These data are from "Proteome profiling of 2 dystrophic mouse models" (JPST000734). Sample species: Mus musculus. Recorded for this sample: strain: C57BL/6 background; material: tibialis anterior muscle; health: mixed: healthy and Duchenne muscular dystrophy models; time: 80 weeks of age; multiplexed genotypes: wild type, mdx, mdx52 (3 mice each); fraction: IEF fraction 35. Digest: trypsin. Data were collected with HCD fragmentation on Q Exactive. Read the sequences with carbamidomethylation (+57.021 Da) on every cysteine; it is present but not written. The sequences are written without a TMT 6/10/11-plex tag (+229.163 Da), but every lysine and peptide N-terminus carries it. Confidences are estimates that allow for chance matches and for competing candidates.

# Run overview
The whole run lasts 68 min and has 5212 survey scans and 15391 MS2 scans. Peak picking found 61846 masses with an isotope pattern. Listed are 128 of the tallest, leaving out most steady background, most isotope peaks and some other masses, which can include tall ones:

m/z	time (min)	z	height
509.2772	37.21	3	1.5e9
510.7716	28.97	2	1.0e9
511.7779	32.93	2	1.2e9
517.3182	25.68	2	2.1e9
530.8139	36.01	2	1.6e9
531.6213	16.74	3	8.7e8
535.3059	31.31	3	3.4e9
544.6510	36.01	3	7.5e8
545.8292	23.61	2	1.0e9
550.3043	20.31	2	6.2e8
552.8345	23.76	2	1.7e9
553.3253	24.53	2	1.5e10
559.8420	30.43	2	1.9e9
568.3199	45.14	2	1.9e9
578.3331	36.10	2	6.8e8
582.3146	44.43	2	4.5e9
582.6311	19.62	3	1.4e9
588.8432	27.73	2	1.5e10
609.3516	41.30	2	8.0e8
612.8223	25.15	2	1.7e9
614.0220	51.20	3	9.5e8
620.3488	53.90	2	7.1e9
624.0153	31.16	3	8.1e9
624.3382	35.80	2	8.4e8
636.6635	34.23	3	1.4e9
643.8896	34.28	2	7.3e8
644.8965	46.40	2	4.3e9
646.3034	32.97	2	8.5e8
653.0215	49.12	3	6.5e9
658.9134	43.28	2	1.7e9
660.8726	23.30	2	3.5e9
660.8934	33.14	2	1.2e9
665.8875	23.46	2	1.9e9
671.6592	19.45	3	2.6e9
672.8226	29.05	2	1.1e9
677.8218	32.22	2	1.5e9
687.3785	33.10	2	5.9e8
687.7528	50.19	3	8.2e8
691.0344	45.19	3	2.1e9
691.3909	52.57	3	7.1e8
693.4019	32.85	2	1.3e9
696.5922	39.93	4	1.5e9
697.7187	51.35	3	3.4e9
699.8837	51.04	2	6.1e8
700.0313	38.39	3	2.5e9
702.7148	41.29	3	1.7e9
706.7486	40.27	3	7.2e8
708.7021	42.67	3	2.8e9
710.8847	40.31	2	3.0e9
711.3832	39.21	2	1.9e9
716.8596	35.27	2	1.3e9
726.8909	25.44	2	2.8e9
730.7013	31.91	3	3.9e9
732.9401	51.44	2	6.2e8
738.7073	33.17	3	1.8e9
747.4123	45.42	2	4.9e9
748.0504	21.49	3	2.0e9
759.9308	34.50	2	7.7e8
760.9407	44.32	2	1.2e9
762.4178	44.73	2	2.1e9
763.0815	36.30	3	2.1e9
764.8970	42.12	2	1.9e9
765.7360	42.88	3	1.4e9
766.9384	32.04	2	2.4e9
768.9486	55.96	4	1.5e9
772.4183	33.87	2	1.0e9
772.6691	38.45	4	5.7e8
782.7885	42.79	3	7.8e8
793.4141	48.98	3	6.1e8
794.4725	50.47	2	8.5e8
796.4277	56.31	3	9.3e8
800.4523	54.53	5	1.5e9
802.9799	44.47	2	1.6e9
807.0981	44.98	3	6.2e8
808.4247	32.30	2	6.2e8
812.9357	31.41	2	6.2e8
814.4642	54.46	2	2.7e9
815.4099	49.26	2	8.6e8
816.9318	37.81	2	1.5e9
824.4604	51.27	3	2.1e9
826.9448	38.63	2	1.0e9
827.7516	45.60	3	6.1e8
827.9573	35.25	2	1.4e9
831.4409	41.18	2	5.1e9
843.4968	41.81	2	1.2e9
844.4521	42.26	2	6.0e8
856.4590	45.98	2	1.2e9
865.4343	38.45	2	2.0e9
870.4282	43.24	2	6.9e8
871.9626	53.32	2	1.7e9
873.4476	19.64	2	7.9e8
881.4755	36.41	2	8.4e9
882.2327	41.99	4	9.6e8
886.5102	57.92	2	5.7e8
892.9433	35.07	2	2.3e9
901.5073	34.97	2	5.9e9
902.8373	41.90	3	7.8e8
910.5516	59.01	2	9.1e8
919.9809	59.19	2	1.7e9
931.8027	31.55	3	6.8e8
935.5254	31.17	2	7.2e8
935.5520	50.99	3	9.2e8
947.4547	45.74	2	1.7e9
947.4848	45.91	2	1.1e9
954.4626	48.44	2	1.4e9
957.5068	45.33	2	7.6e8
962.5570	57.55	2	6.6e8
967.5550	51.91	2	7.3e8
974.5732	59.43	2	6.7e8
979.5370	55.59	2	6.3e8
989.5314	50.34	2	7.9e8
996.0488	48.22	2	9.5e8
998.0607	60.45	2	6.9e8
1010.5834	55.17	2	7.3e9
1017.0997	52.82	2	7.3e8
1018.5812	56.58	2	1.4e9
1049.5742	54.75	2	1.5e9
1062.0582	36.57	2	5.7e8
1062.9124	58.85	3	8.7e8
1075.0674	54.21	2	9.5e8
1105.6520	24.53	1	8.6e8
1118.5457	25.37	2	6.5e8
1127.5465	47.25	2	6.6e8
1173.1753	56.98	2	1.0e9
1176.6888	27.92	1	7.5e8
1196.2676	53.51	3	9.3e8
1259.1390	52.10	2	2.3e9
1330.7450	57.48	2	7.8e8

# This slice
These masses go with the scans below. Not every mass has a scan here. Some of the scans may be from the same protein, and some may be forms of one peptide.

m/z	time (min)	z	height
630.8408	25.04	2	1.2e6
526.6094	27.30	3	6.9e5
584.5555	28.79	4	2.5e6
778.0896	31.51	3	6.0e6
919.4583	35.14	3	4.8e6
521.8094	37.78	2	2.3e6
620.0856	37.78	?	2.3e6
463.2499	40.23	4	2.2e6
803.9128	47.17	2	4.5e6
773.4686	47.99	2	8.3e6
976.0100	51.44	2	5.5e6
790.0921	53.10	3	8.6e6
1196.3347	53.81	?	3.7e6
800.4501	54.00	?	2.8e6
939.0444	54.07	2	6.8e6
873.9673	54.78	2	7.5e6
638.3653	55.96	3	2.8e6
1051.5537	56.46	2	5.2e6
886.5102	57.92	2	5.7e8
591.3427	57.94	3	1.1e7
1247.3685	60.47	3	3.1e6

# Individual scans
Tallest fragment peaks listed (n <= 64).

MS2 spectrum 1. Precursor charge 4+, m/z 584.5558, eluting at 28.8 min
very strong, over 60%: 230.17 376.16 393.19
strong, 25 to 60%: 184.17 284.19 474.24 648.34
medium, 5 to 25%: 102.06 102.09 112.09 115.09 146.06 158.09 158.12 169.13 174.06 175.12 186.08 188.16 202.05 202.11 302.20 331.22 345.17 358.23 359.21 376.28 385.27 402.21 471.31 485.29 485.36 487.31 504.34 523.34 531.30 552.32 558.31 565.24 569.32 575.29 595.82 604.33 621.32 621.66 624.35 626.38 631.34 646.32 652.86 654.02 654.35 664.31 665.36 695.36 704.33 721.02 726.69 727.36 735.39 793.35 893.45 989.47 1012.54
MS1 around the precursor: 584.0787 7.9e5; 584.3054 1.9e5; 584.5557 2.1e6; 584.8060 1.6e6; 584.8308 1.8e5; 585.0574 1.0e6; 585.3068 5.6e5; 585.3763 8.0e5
Suggested sequence: EDTEKERPVEVGDW[Dioxidation]R (fairly confident, 90%)
Marked peaks:
102.06  imm(E)
112.09  imm(R-NH3)
158.09  y1-NH3
175.12  y1
230.17  whole tag
331.22  a1
359.21  b1
376.16  y2-NH3
393.19  y2
474.24  b2
487.31  int EK
531.30  b5 2+
565.24  y4
575.29  b3
595.82  b6 2+
621.32  y13 3+
621.66  y13 3+ isotope
648.34  b13 3+
664.31  y5
665.36  b7-NH3 2+
704.33  b4
793.35  y6
989.47  y8

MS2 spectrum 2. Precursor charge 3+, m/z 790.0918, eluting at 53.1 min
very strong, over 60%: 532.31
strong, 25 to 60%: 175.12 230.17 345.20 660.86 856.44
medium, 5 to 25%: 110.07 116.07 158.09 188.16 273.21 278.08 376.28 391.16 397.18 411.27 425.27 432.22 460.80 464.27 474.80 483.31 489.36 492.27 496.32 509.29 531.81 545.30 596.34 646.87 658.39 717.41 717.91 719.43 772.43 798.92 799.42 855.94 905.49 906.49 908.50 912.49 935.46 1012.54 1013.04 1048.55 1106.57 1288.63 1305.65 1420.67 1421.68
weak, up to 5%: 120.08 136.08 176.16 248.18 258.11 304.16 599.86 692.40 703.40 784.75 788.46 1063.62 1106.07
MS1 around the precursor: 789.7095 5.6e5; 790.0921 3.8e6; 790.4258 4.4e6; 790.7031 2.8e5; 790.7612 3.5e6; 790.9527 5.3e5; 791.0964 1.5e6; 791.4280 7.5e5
Suggested sequence: DFKVDQEIM[Dioxidation]NIIQER (fairly confident, 90%)
Marked peaks:
120.08  imm(F)
158.09  y1-NH3
175.12  y1
230.17  whole tag
258.11  int QE
278.08  int M[Dioxidation]N
304.16  y2
345.20  b1
391.16  int IM[Dioxidation]N
425.27  b3 2+
432.22  y3
464.27  a2
474.80  b4 2+
492.27  b2
532.31  b5 2+
545.30  y4
596.34  b6 2+
658.39  y5
660.86  b7 2+
717.41  b8 2+
717.91  b8 2+ isotope
719.43  int FKVD
772.43  y6
798.92  b9 2+
799.42  b9 2+ isotope
855.94  b10 2+
856.44  b10 2+ isotope
912.49  b11 2+
935.46  y7
1012.54  y14 2+
1013.04  y14 2+ isotope
1048.55  y8
1063.62  b5
1288.63  y10-NH3
1305.65  y10
1420.67  y11
1421.68  y11 isotope

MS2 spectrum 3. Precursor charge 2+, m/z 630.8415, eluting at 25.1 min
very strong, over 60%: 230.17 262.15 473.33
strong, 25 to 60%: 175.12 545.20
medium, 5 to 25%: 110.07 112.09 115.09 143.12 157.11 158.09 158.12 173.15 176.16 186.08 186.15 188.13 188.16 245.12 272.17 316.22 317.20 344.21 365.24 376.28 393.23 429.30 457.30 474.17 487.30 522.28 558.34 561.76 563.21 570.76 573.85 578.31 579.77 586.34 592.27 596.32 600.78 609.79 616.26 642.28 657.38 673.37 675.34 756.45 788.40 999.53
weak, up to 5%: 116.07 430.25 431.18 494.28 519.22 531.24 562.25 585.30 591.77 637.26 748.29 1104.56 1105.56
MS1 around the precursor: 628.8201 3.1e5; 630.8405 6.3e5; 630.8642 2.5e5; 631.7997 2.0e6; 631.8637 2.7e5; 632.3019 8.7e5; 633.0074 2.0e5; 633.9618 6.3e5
Suggested sequence: NLEAVQDSR (confident, 99%)
Marked peaks:
112.09  imm(R-NH3)
157.11  y1-H2O
158.09  y1-NH3
175.12  y1
230.17  whole tag
245.12  y2-NH3
262.15  y2
316.22  a1
344.21  b1
429.30  a2
457.30  b2
558.34  a3
586.34  b3
657.38  b4
675.34  y6
756.45  b5
999.53  b7

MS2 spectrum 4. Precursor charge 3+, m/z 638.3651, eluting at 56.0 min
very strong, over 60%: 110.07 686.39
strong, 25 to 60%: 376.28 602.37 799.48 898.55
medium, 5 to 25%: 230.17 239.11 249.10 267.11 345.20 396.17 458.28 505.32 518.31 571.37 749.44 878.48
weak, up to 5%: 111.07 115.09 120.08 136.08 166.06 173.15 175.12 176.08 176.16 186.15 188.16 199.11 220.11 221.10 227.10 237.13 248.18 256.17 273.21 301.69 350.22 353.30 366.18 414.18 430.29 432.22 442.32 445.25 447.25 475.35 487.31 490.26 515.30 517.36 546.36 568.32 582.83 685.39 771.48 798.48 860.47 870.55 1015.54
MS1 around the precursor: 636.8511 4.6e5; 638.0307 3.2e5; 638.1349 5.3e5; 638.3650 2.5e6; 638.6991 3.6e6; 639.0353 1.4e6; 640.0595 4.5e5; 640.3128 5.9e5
Suggested sequence: DILDLVHEFPEK (confident, 99%)
Marked peaks:
110.07  imm(H)
120.08  imm(F)
199.11  int PE-CO
227.10  int PE
230.17  whole tag
237.13  int VH
239.11  int HE-CO
249.10  int HE-H2O
267.11  int HE
301.69  y3 2+
345.20  b1
350.22  int LVH
366.18  int VHE
376.28  y1
396.17  int HEF-H2O
414.18  int HEF
430.29  a2
458.28  b2
487.31  y2-H2O
505.32  y2
518.31  b7 2+
571.37  b3
582.83  b8 2+
602.37  y3
686.39  b4
749.44  y4
771.48  a5
799.48  b5
860.47  y5-H2O
870.55  a6
878.48  y5
898.55  b6
1015.54  y6

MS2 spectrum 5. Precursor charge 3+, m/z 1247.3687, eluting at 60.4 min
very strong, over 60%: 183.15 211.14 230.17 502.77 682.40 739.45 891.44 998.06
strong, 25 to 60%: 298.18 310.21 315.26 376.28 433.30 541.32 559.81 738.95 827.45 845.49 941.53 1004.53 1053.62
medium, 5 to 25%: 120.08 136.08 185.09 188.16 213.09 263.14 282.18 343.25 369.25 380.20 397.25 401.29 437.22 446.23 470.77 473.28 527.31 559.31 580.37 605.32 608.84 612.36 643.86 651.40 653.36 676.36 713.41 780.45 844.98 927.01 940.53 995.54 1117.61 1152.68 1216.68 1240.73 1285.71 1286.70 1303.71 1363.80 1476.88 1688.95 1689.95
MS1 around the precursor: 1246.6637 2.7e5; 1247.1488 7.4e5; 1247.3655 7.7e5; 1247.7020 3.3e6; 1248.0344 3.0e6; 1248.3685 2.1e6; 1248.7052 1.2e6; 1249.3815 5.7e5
Suggested sequence: IM[Oxidation]DATNILVSPLVYLYPDIPKEEAFGK (confident, 99%)
Marked peaks:
120.08  imm(F)
136.08  imm(Y)
230.17  whole tag
298.18  int SPL
310.21  int PLV
315.26  a1
343.25  b1
376.28  y1
397.25  int LVSP
433.30  y2
473.28  int PLVY
541.32  b3-CH4SO
580.37  y3
605.32  b3
612.36  b4-CH4SO
651.40  y4
676.36  b4
682.40  y8 2+
713.41  b5-CH4SO
738.95  y9 2+
739.45  y9 2+ isotope
780.45  y5
827.45  b6-CH4SO
844.98  y11 2+
891.44  b6
940.53  b7-CH4SO
941.53  b7-CH4SO isotope
1004.53  b7
1053.62  b8-CH4SO
1117.61  b8
1152.68  b9-CH4SO
1216.68  b9
1285.71  b10-H2O
1286.70  b10-NH3
1303.71  b10
1363.80  y8
1476.88  y9
1688.95  y11
1689.95  y11 isotope

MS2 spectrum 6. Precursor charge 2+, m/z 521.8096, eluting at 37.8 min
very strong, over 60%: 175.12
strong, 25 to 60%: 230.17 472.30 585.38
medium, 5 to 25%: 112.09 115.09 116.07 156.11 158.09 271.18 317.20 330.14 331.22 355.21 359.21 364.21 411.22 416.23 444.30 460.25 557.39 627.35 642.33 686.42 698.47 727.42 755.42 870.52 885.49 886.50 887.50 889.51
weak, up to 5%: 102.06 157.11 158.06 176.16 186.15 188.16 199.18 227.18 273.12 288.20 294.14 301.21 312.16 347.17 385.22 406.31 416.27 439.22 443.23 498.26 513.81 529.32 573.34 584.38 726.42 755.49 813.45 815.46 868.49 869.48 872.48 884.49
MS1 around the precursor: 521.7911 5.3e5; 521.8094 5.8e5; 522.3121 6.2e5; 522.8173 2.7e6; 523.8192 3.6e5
Suggested sequence: SVD[Dehydrated]EIIR (fairly confident, 85%) / SVDE[Dehydrated]IIR (doubtful, 5%)
These differ only in where the modification sits.
Marked peaks (top candidate):
102.06  imm(E)
112.09  imm(R-NH3)
157.11  y1-H2O
158.09  y1-NH3
175.12  y1
230.17  whole tag
271.18  y2-NH3
288.20  y2
317.20  b1
416.27  b2
439.22  int VD[Dehydrated]EI
627.35  y5
642.33  b4
726.42  y6
727.42  a5
755.42  b5

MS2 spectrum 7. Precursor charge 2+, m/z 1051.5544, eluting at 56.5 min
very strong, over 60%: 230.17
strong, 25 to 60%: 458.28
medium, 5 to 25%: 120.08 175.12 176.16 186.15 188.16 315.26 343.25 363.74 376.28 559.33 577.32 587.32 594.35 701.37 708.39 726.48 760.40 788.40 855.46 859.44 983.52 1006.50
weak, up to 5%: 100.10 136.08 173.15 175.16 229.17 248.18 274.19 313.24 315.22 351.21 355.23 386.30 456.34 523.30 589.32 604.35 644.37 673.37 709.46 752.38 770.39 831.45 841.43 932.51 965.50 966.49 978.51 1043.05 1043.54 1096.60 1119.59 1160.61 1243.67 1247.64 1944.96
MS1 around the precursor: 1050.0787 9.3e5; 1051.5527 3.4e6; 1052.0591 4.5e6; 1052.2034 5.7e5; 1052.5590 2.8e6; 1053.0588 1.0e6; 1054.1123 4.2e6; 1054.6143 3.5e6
Suggested sequence: LDENSAFLQFNW[Dioxidation]K (fairly confident, 90%)
Marked peaks:
120.08  imm(F)
230.17  whole tag
315.26  a1
343.25  b1
376.28  y1
458.28  b2
559.33  a3
577.32  y2-NH3
587.32  b3
594.35  y2
673.37  a4
701.37  b4
708.39  y3
760.40  a5
770.39  b5-H2O
788.40  b5
841.43  b6-H2O
855.46  y4
859.44  b6
966.49  y5-NH3
978.51  a7
983.52  y5
1006.50  b7
1043.05  precursor-NH3 2+
1043.54  precursor-NH3 2+ isotope
1096.60  y6
1119.59  b8
1243.67  y7
1247.64  b9

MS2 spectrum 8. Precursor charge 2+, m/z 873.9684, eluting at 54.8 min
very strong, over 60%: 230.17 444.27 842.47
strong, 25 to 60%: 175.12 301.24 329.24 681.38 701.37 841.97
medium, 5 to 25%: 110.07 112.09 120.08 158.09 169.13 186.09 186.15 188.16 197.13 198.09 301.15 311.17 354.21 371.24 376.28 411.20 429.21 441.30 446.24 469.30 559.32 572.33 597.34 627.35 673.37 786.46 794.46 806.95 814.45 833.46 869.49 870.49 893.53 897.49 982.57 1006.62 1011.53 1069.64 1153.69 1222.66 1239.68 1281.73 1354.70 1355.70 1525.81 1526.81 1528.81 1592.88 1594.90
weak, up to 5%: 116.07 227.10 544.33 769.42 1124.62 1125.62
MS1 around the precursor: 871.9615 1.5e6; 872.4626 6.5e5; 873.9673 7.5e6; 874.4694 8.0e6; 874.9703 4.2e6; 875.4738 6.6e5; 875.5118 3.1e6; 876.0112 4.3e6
Suggested sequence: VDQEIM[Oxidation]NIIQE[Methyl]R (fairly confident, 90%)
Marked peaks:
112.09  imm(R-NH3)
158.09  y1-NH3
175.12  y1
230.17  whole tag
301.15  y2-NH3
301.24  a1
329.24  b1
429.21  y3-NH3
444.27  b2
446.24  y3
544.33  a3
559.32  y4
572.33  b3
673.37  a4
701.37  b4
769.42  y6-NH3
786.46  y6
814.45  b5
841.97  precursor-CH4SO 2+
842.47  precursor-CH4SO 2+ isotope
869.49  y7-CH4SO
870.49  y7-CH4SO isotope
897.49  b6-CH4SO
982.57  y8-CH4SO
1011.53  b7-CH4SO
1124.62  b8-CH4SO
1125.62  b8-CH4SO isotope
1239.68  y10-CH4SO
1354.70  y11-CH4SO
1355.70  y11-CH4SO isotope

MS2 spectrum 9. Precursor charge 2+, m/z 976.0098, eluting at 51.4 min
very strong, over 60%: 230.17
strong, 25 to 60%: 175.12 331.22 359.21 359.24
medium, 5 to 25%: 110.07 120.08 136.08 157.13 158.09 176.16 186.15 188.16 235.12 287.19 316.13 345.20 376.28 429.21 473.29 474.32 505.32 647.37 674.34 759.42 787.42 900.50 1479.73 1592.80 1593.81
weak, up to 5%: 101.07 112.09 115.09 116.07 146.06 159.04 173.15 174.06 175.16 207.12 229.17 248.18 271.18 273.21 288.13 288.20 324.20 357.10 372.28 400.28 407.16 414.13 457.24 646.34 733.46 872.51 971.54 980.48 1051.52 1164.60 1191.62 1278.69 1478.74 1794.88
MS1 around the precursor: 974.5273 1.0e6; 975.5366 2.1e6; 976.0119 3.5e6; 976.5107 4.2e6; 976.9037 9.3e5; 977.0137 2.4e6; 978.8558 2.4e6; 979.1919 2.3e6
Suggested sequence: EPW[Dioxidation]LLASQYQDAIR (fairly confident, 90%)
Marked peaks:
101.07  imm(Q)
112.09  imm(R-NH3)
136.08  imm(Y)
158.09  y1-NH3
175.12  y1
230.17  whole tag
271.18  y2-NH3
288.13  int PW[Dioxidation]-CO
288.20  y2
316.13  int PW[Dioxidation]
331.22  a1
359.21  b1
359.24  y3
407.16  int YQD
429.21  int PW[Dioxidation]L
457.24  y4-NH3
646.34  a3
674.34  b3
759.42  a4
787.42  b4
872.51  a5
900.50  b5
971.54  b6
980.48  y8
1051.52  y9
1164.60  y10
1478.74  y12-NH3
1479.73  y12-NH3 isotope

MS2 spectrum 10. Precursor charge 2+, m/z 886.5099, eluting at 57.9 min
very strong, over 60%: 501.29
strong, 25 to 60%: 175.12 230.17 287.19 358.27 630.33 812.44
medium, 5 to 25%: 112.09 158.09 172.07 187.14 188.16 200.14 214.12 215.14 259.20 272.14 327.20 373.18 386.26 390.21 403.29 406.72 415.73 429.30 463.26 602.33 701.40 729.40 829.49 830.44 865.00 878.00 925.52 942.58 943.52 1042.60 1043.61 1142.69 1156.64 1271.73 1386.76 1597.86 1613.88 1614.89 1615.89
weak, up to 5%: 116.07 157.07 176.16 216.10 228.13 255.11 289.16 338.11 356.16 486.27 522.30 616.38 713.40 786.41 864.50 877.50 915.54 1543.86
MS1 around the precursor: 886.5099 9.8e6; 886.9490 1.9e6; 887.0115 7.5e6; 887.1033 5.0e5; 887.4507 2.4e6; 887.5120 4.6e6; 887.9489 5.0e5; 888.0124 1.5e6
Suggested sequence: GVDEVTIVNILTNR (confident, 99%)
Marked peaks:
112.09  imm(R-NH3)
158.09  y1-NH3
175.12  y1
187.14  int TI-CO
200.14  int NI-CO
214.12  int VN
215.14  int TI
216.10  int TN
228.13  int NI
230.17  whole tag
259.20  a1
272.14  y2-NH3
287.19  b1
289.16  y2
327.20  int IVN
358.27  a2
373.18  y3-NH3
386.26  b2
390.21  y3
486.27  y4-NH3
501.29  b3
602.33  a4
616.38  y5
630.33  b4
701.40  a5
713.40  y6-NH3
729.40  b5
812.44  b6-H2O
829.49  y7
830.44  b6
877.50  precursor-H2O 2+
878.00  precursor-NH3 2+
915.54  a7
925.52  b7-H2O
942.58  y8
943.52  b7
1042.60  b8
1043.61  y9
1142.69  y10
1156.64  b9
1271.73  y11
1386.76  y12

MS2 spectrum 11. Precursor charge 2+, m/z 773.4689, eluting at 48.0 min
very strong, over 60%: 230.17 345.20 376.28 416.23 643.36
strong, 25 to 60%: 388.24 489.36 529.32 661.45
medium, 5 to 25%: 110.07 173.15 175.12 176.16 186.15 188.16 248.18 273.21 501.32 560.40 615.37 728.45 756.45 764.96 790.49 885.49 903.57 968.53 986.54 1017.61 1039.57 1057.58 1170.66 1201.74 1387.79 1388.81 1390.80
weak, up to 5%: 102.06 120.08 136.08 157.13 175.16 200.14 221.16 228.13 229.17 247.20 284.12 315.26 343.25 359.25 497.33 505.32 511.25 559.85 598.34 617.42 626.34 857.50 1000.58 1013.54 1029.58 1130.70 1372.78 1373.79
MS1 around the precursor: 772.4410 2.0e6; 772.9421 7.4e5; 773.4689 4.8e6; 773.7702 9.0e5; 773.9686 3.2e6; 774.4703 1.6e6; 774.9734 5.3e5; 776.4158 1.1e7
Suggested sequence: no confident match

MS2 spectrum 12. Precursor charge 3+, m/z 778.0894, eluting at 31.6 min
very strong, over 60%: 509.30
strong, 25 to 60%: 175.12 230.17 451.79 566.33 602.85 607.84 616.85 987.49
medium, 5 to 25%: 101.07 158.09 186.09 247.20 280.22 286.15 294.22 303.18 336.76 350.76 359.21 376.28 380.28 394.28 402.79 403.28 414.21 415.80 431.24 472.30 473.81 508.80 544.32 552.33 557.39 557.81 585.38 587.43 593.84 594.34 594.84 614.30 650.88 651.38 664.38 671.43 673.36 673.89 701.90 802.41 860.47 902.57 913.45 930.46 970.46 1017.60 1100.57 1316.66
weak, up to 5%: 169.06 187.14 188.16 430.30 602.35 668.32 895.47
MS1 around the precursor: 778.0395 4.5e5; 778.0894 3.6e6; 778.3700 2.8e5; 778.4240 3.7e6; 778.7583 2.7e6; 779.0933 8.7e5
Suggested sequence: KLSDDNTIGQEEIQQR (confident, 99%)
Marked peaks:
101.07  imm(Q)
158.09  y1-NH3
175.12  y1
186.09  int GQ
230.17  whole tag
286.15  y2-NH3
294.22  b1 2+
303.18  y2
350.76  b2 2+
394.28  b3 2+
414.21  y3-NH3
431.24  y3
451.79  b4 2+
509.30  b5 2+
544.32  y4
557.81  b6-NH3 2+
566.33  b6 2+
587.43  b1
607.84  b7-H2O 2+
616.85  b7 2+
664.38  b8-H2O 2+
673.36  y5
701.90  b9 2+
802.41  y6
902.57  b4
930.46  y7
970.46  y8-NH3
987.49  y8
1017.60  b5
1100.57  y9

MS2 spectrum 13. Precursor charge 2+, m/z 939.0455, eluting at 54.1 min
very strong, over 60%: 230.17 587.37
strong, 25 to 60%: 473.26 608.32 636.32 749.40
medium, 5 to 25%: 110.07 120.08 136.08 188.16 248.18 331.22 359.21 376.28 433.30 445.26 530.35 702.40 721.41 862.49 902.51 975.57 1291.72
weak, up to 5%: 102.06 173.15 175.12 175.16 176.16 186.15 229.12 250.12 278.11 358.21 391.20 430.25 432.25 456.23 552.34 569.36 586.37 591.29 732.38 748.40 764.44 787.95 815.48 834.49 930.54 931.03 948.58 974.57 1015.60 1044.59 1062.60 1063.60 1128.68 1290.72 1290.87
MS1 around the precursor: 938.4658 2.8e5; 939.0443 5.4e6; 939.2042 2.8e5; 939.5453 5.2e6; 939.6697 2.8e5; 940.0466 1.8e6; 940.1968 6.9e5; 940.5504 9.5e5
Suggested sequence: ENYILLSIDGPGK (confident, 99%)
Marked peaks:
102.06  imm(E)
136.08  imm(Y)
229.12  int ID
230.17  whole tag
250.12  int NY-CO
278.11  int NY
331.22  a1
359.21  b1
376.28  y1
391.20  int NYI
433.30  y2
445.26  a2
456.23  b2-NH3
473.26  b2
530.35  y3
569.36  y4-H2O
587.37  y4
608.32  a3
636.32  b3
702.40  y5
721.41  a4
732.38  b4-NH3
749.40  b4
815.48  y6
834.49  a5
862.49  b5
902.51  y7
975.57  b6
1015.60  y8
1044.59  b7-H2O
1062.60  b7
1128.68  y9
1290.72  b9
1291.72  b9 isotope

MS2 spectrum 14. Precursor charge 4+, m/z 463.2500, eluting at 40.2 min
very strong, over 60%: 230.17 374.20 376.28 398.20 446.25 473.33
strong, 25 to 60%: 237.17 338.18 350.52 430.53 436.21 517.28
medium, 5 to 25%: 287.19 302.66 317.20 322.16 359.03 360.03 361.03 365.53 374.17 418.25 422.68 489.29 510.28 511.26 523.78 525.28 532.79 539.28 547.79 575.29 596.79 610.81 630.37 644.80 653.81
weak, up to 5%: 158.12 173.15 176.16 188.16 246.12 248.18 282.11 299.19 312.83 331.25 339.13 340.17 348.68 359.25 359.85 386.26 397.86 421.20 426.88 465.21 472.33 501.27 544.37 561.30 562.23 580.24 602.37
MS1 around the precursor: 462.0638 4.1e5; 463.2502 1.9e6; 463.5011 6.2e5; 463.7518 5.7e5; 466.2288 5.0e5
Suggested sequence: SEALAGAPLDNAPK plus a calcium ion in place of two protons (+37.947 Da), site not determined (fairly confident, 90%)
Marked peaks:
230.17  whole tag
237.17  y2 2+
317.20  b1
359.25  y1-NH3
376.28  y1
418.25  a2
446.25  b2
473.33  y2
489.29  a3
511.26  y7 2+
517.28  b3
544.37  y3
575.29  y9 2+
602.37  a4
610.81  y10 2+
630.37  b4

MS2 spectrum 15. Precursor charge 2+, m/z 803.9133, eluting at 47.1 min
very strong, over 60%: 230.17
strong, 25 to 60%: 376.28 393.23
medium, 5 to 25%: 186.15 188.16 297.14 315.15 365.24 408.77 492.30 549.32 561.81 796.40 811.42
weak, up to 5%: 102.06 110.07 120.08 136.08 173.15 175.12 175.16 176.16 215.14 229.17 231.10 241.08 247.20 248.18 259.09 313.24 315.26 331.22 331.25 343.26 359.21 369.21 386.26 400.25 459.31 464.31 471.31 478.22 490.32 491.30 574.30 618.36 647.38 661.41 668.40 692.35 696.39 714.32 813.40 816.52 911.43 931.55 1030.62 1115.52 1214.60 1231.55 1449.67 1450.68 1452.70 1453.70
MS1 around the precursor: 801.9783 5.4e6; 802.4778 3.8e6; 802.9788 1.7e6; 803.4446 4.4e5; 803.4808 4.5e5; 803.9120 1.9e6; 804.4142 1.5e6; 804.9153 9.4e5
Suggested sequence: YVGFDSW[Dioxidation]DK (fairly confident, 90%)
Marked peaks:
120.08  imm(F)
136.08  imm(Y)
230.17  whole tag
365.24  a1
376.28  y1
393.23  b1
464.31  a2
491.30  y2
492.30  b2
549.32  b3
668.40  a4
692.35  y3-NH3
696.39  b4
796.40  y4
811.42  b5
911.43  y5
1115.52  y7
1214.60  y8
1231.55  b8

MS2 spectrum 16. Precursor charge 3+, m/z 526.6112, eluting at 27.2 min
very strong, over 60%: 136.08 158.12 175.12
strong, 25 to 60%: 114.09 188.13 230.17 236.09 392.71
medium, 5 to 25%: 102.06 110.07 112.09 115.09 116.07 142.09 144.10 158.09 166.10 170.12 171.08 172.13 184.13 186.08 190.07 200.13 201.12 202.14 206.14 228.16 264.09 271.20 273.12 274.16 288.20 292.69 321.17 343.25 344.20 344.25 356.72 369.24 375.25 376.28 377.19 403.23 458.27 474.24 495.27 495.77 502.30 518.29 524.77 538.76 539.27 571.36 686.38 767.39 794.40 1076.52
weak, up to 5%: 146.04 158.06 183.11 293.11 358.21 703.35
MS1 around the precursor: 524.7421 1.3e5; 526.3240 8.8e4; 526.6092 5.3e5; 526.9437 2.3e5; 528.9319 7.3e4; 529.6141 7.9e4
Suggested sequence: RPEGDYEVLDR (confident, 98%)
Marked peaks:
102.06  imm(E)
112.09  imm(R-NH3)
136.08  imm(Y)
158.09  y1-NH3
175.12  y1
230.17  whole tag
273.12  y2-NH3
392.71  b5 2+
403.23  y3
474.24  b6 2+
502.30  y4
538.76  b7 2+
539.27  b7 2+ isotope
767.39  b5-NH3
794.40  y6
1076.52  b7

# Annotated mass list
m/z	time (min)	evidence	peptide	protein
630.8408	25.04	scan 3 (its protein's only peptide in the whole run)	NLEAVQDSR	Dock6 (rests on one peptide)
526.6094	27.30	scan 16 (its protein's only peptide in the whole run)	RPEGDYEVLDR	Golgb1 (rests on one peptide)
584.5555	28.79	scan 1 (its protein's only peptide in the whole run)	EDTEKERPVEVGDW[Dioxidation]R	Tnni1 (rests on one peptide)
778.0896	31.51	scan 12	KLSDDNTIGQEEIQQR	Sptan1
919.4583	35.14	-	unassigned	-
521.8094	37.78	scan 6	SVD[Dehydrated]EIIR (site uncertain)	Prdx1
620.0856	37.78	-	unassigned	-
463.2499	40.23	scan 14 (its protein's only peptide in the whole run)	SEALAGAPLDNAPK with a calcium ion in place of two protons (+37.947 Da); the site is not settled	Mrpl12 (rests on one peptide)
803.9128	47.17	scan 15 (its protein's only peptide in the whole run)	YVGFDSW[Dioxidation]DK	Usp15 (rests on one peptide)
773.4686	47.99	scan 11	unassigned	-
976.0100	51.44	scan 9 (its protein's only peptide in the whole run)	EPW[Dioxidation]LLASQYQDAIR	Ganab (rests on one peptide)
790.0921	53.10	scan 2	DFKVDQEIM[Dioxidation]NIIQER	Ndufb10
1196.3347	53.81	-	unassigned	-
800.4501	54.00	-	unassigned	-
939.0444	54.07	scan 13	ENYILLSIDGPGK	Phykpl
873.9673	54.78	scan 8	VDQEIM[Oxidation]NIIQE[Methyl]R	Ndufb10
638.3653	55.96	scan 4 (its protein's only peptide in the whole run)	DILDLVHEFPEK	Oxnad1 (rests on one peptide)
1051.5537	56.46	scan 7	LDENSAFLQFNW[Dioxidation]K	Sptan1
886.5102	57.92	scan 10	GVDEVTIVNILTNR	Anxa2
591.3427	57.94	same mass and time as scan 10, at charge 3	GVDEVTIVNILTNR	Anxa2
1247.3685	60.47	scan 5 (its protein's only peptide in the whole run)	IM[Oxidation]DATNILVSPLVYLYPDIPKEEAFGK	Stat3 (rests on one peptide)

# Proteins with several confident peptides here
- Scans 2 and 8: 2 peptides of NADH dehydrogenase [ubiquinone] 1 beta subcomplex subunit 10 (Ndufb10, Q9DCS9). These scans cover residues 95-109 of its 176 residues.
- Scans 7 and 12: 2 peptides of Spectrin alpha chain, non-erythrocytic 1 (Sptan1, P16546). These scans cover residues 1829-1844 and 1972-1984 of its 2472 residues.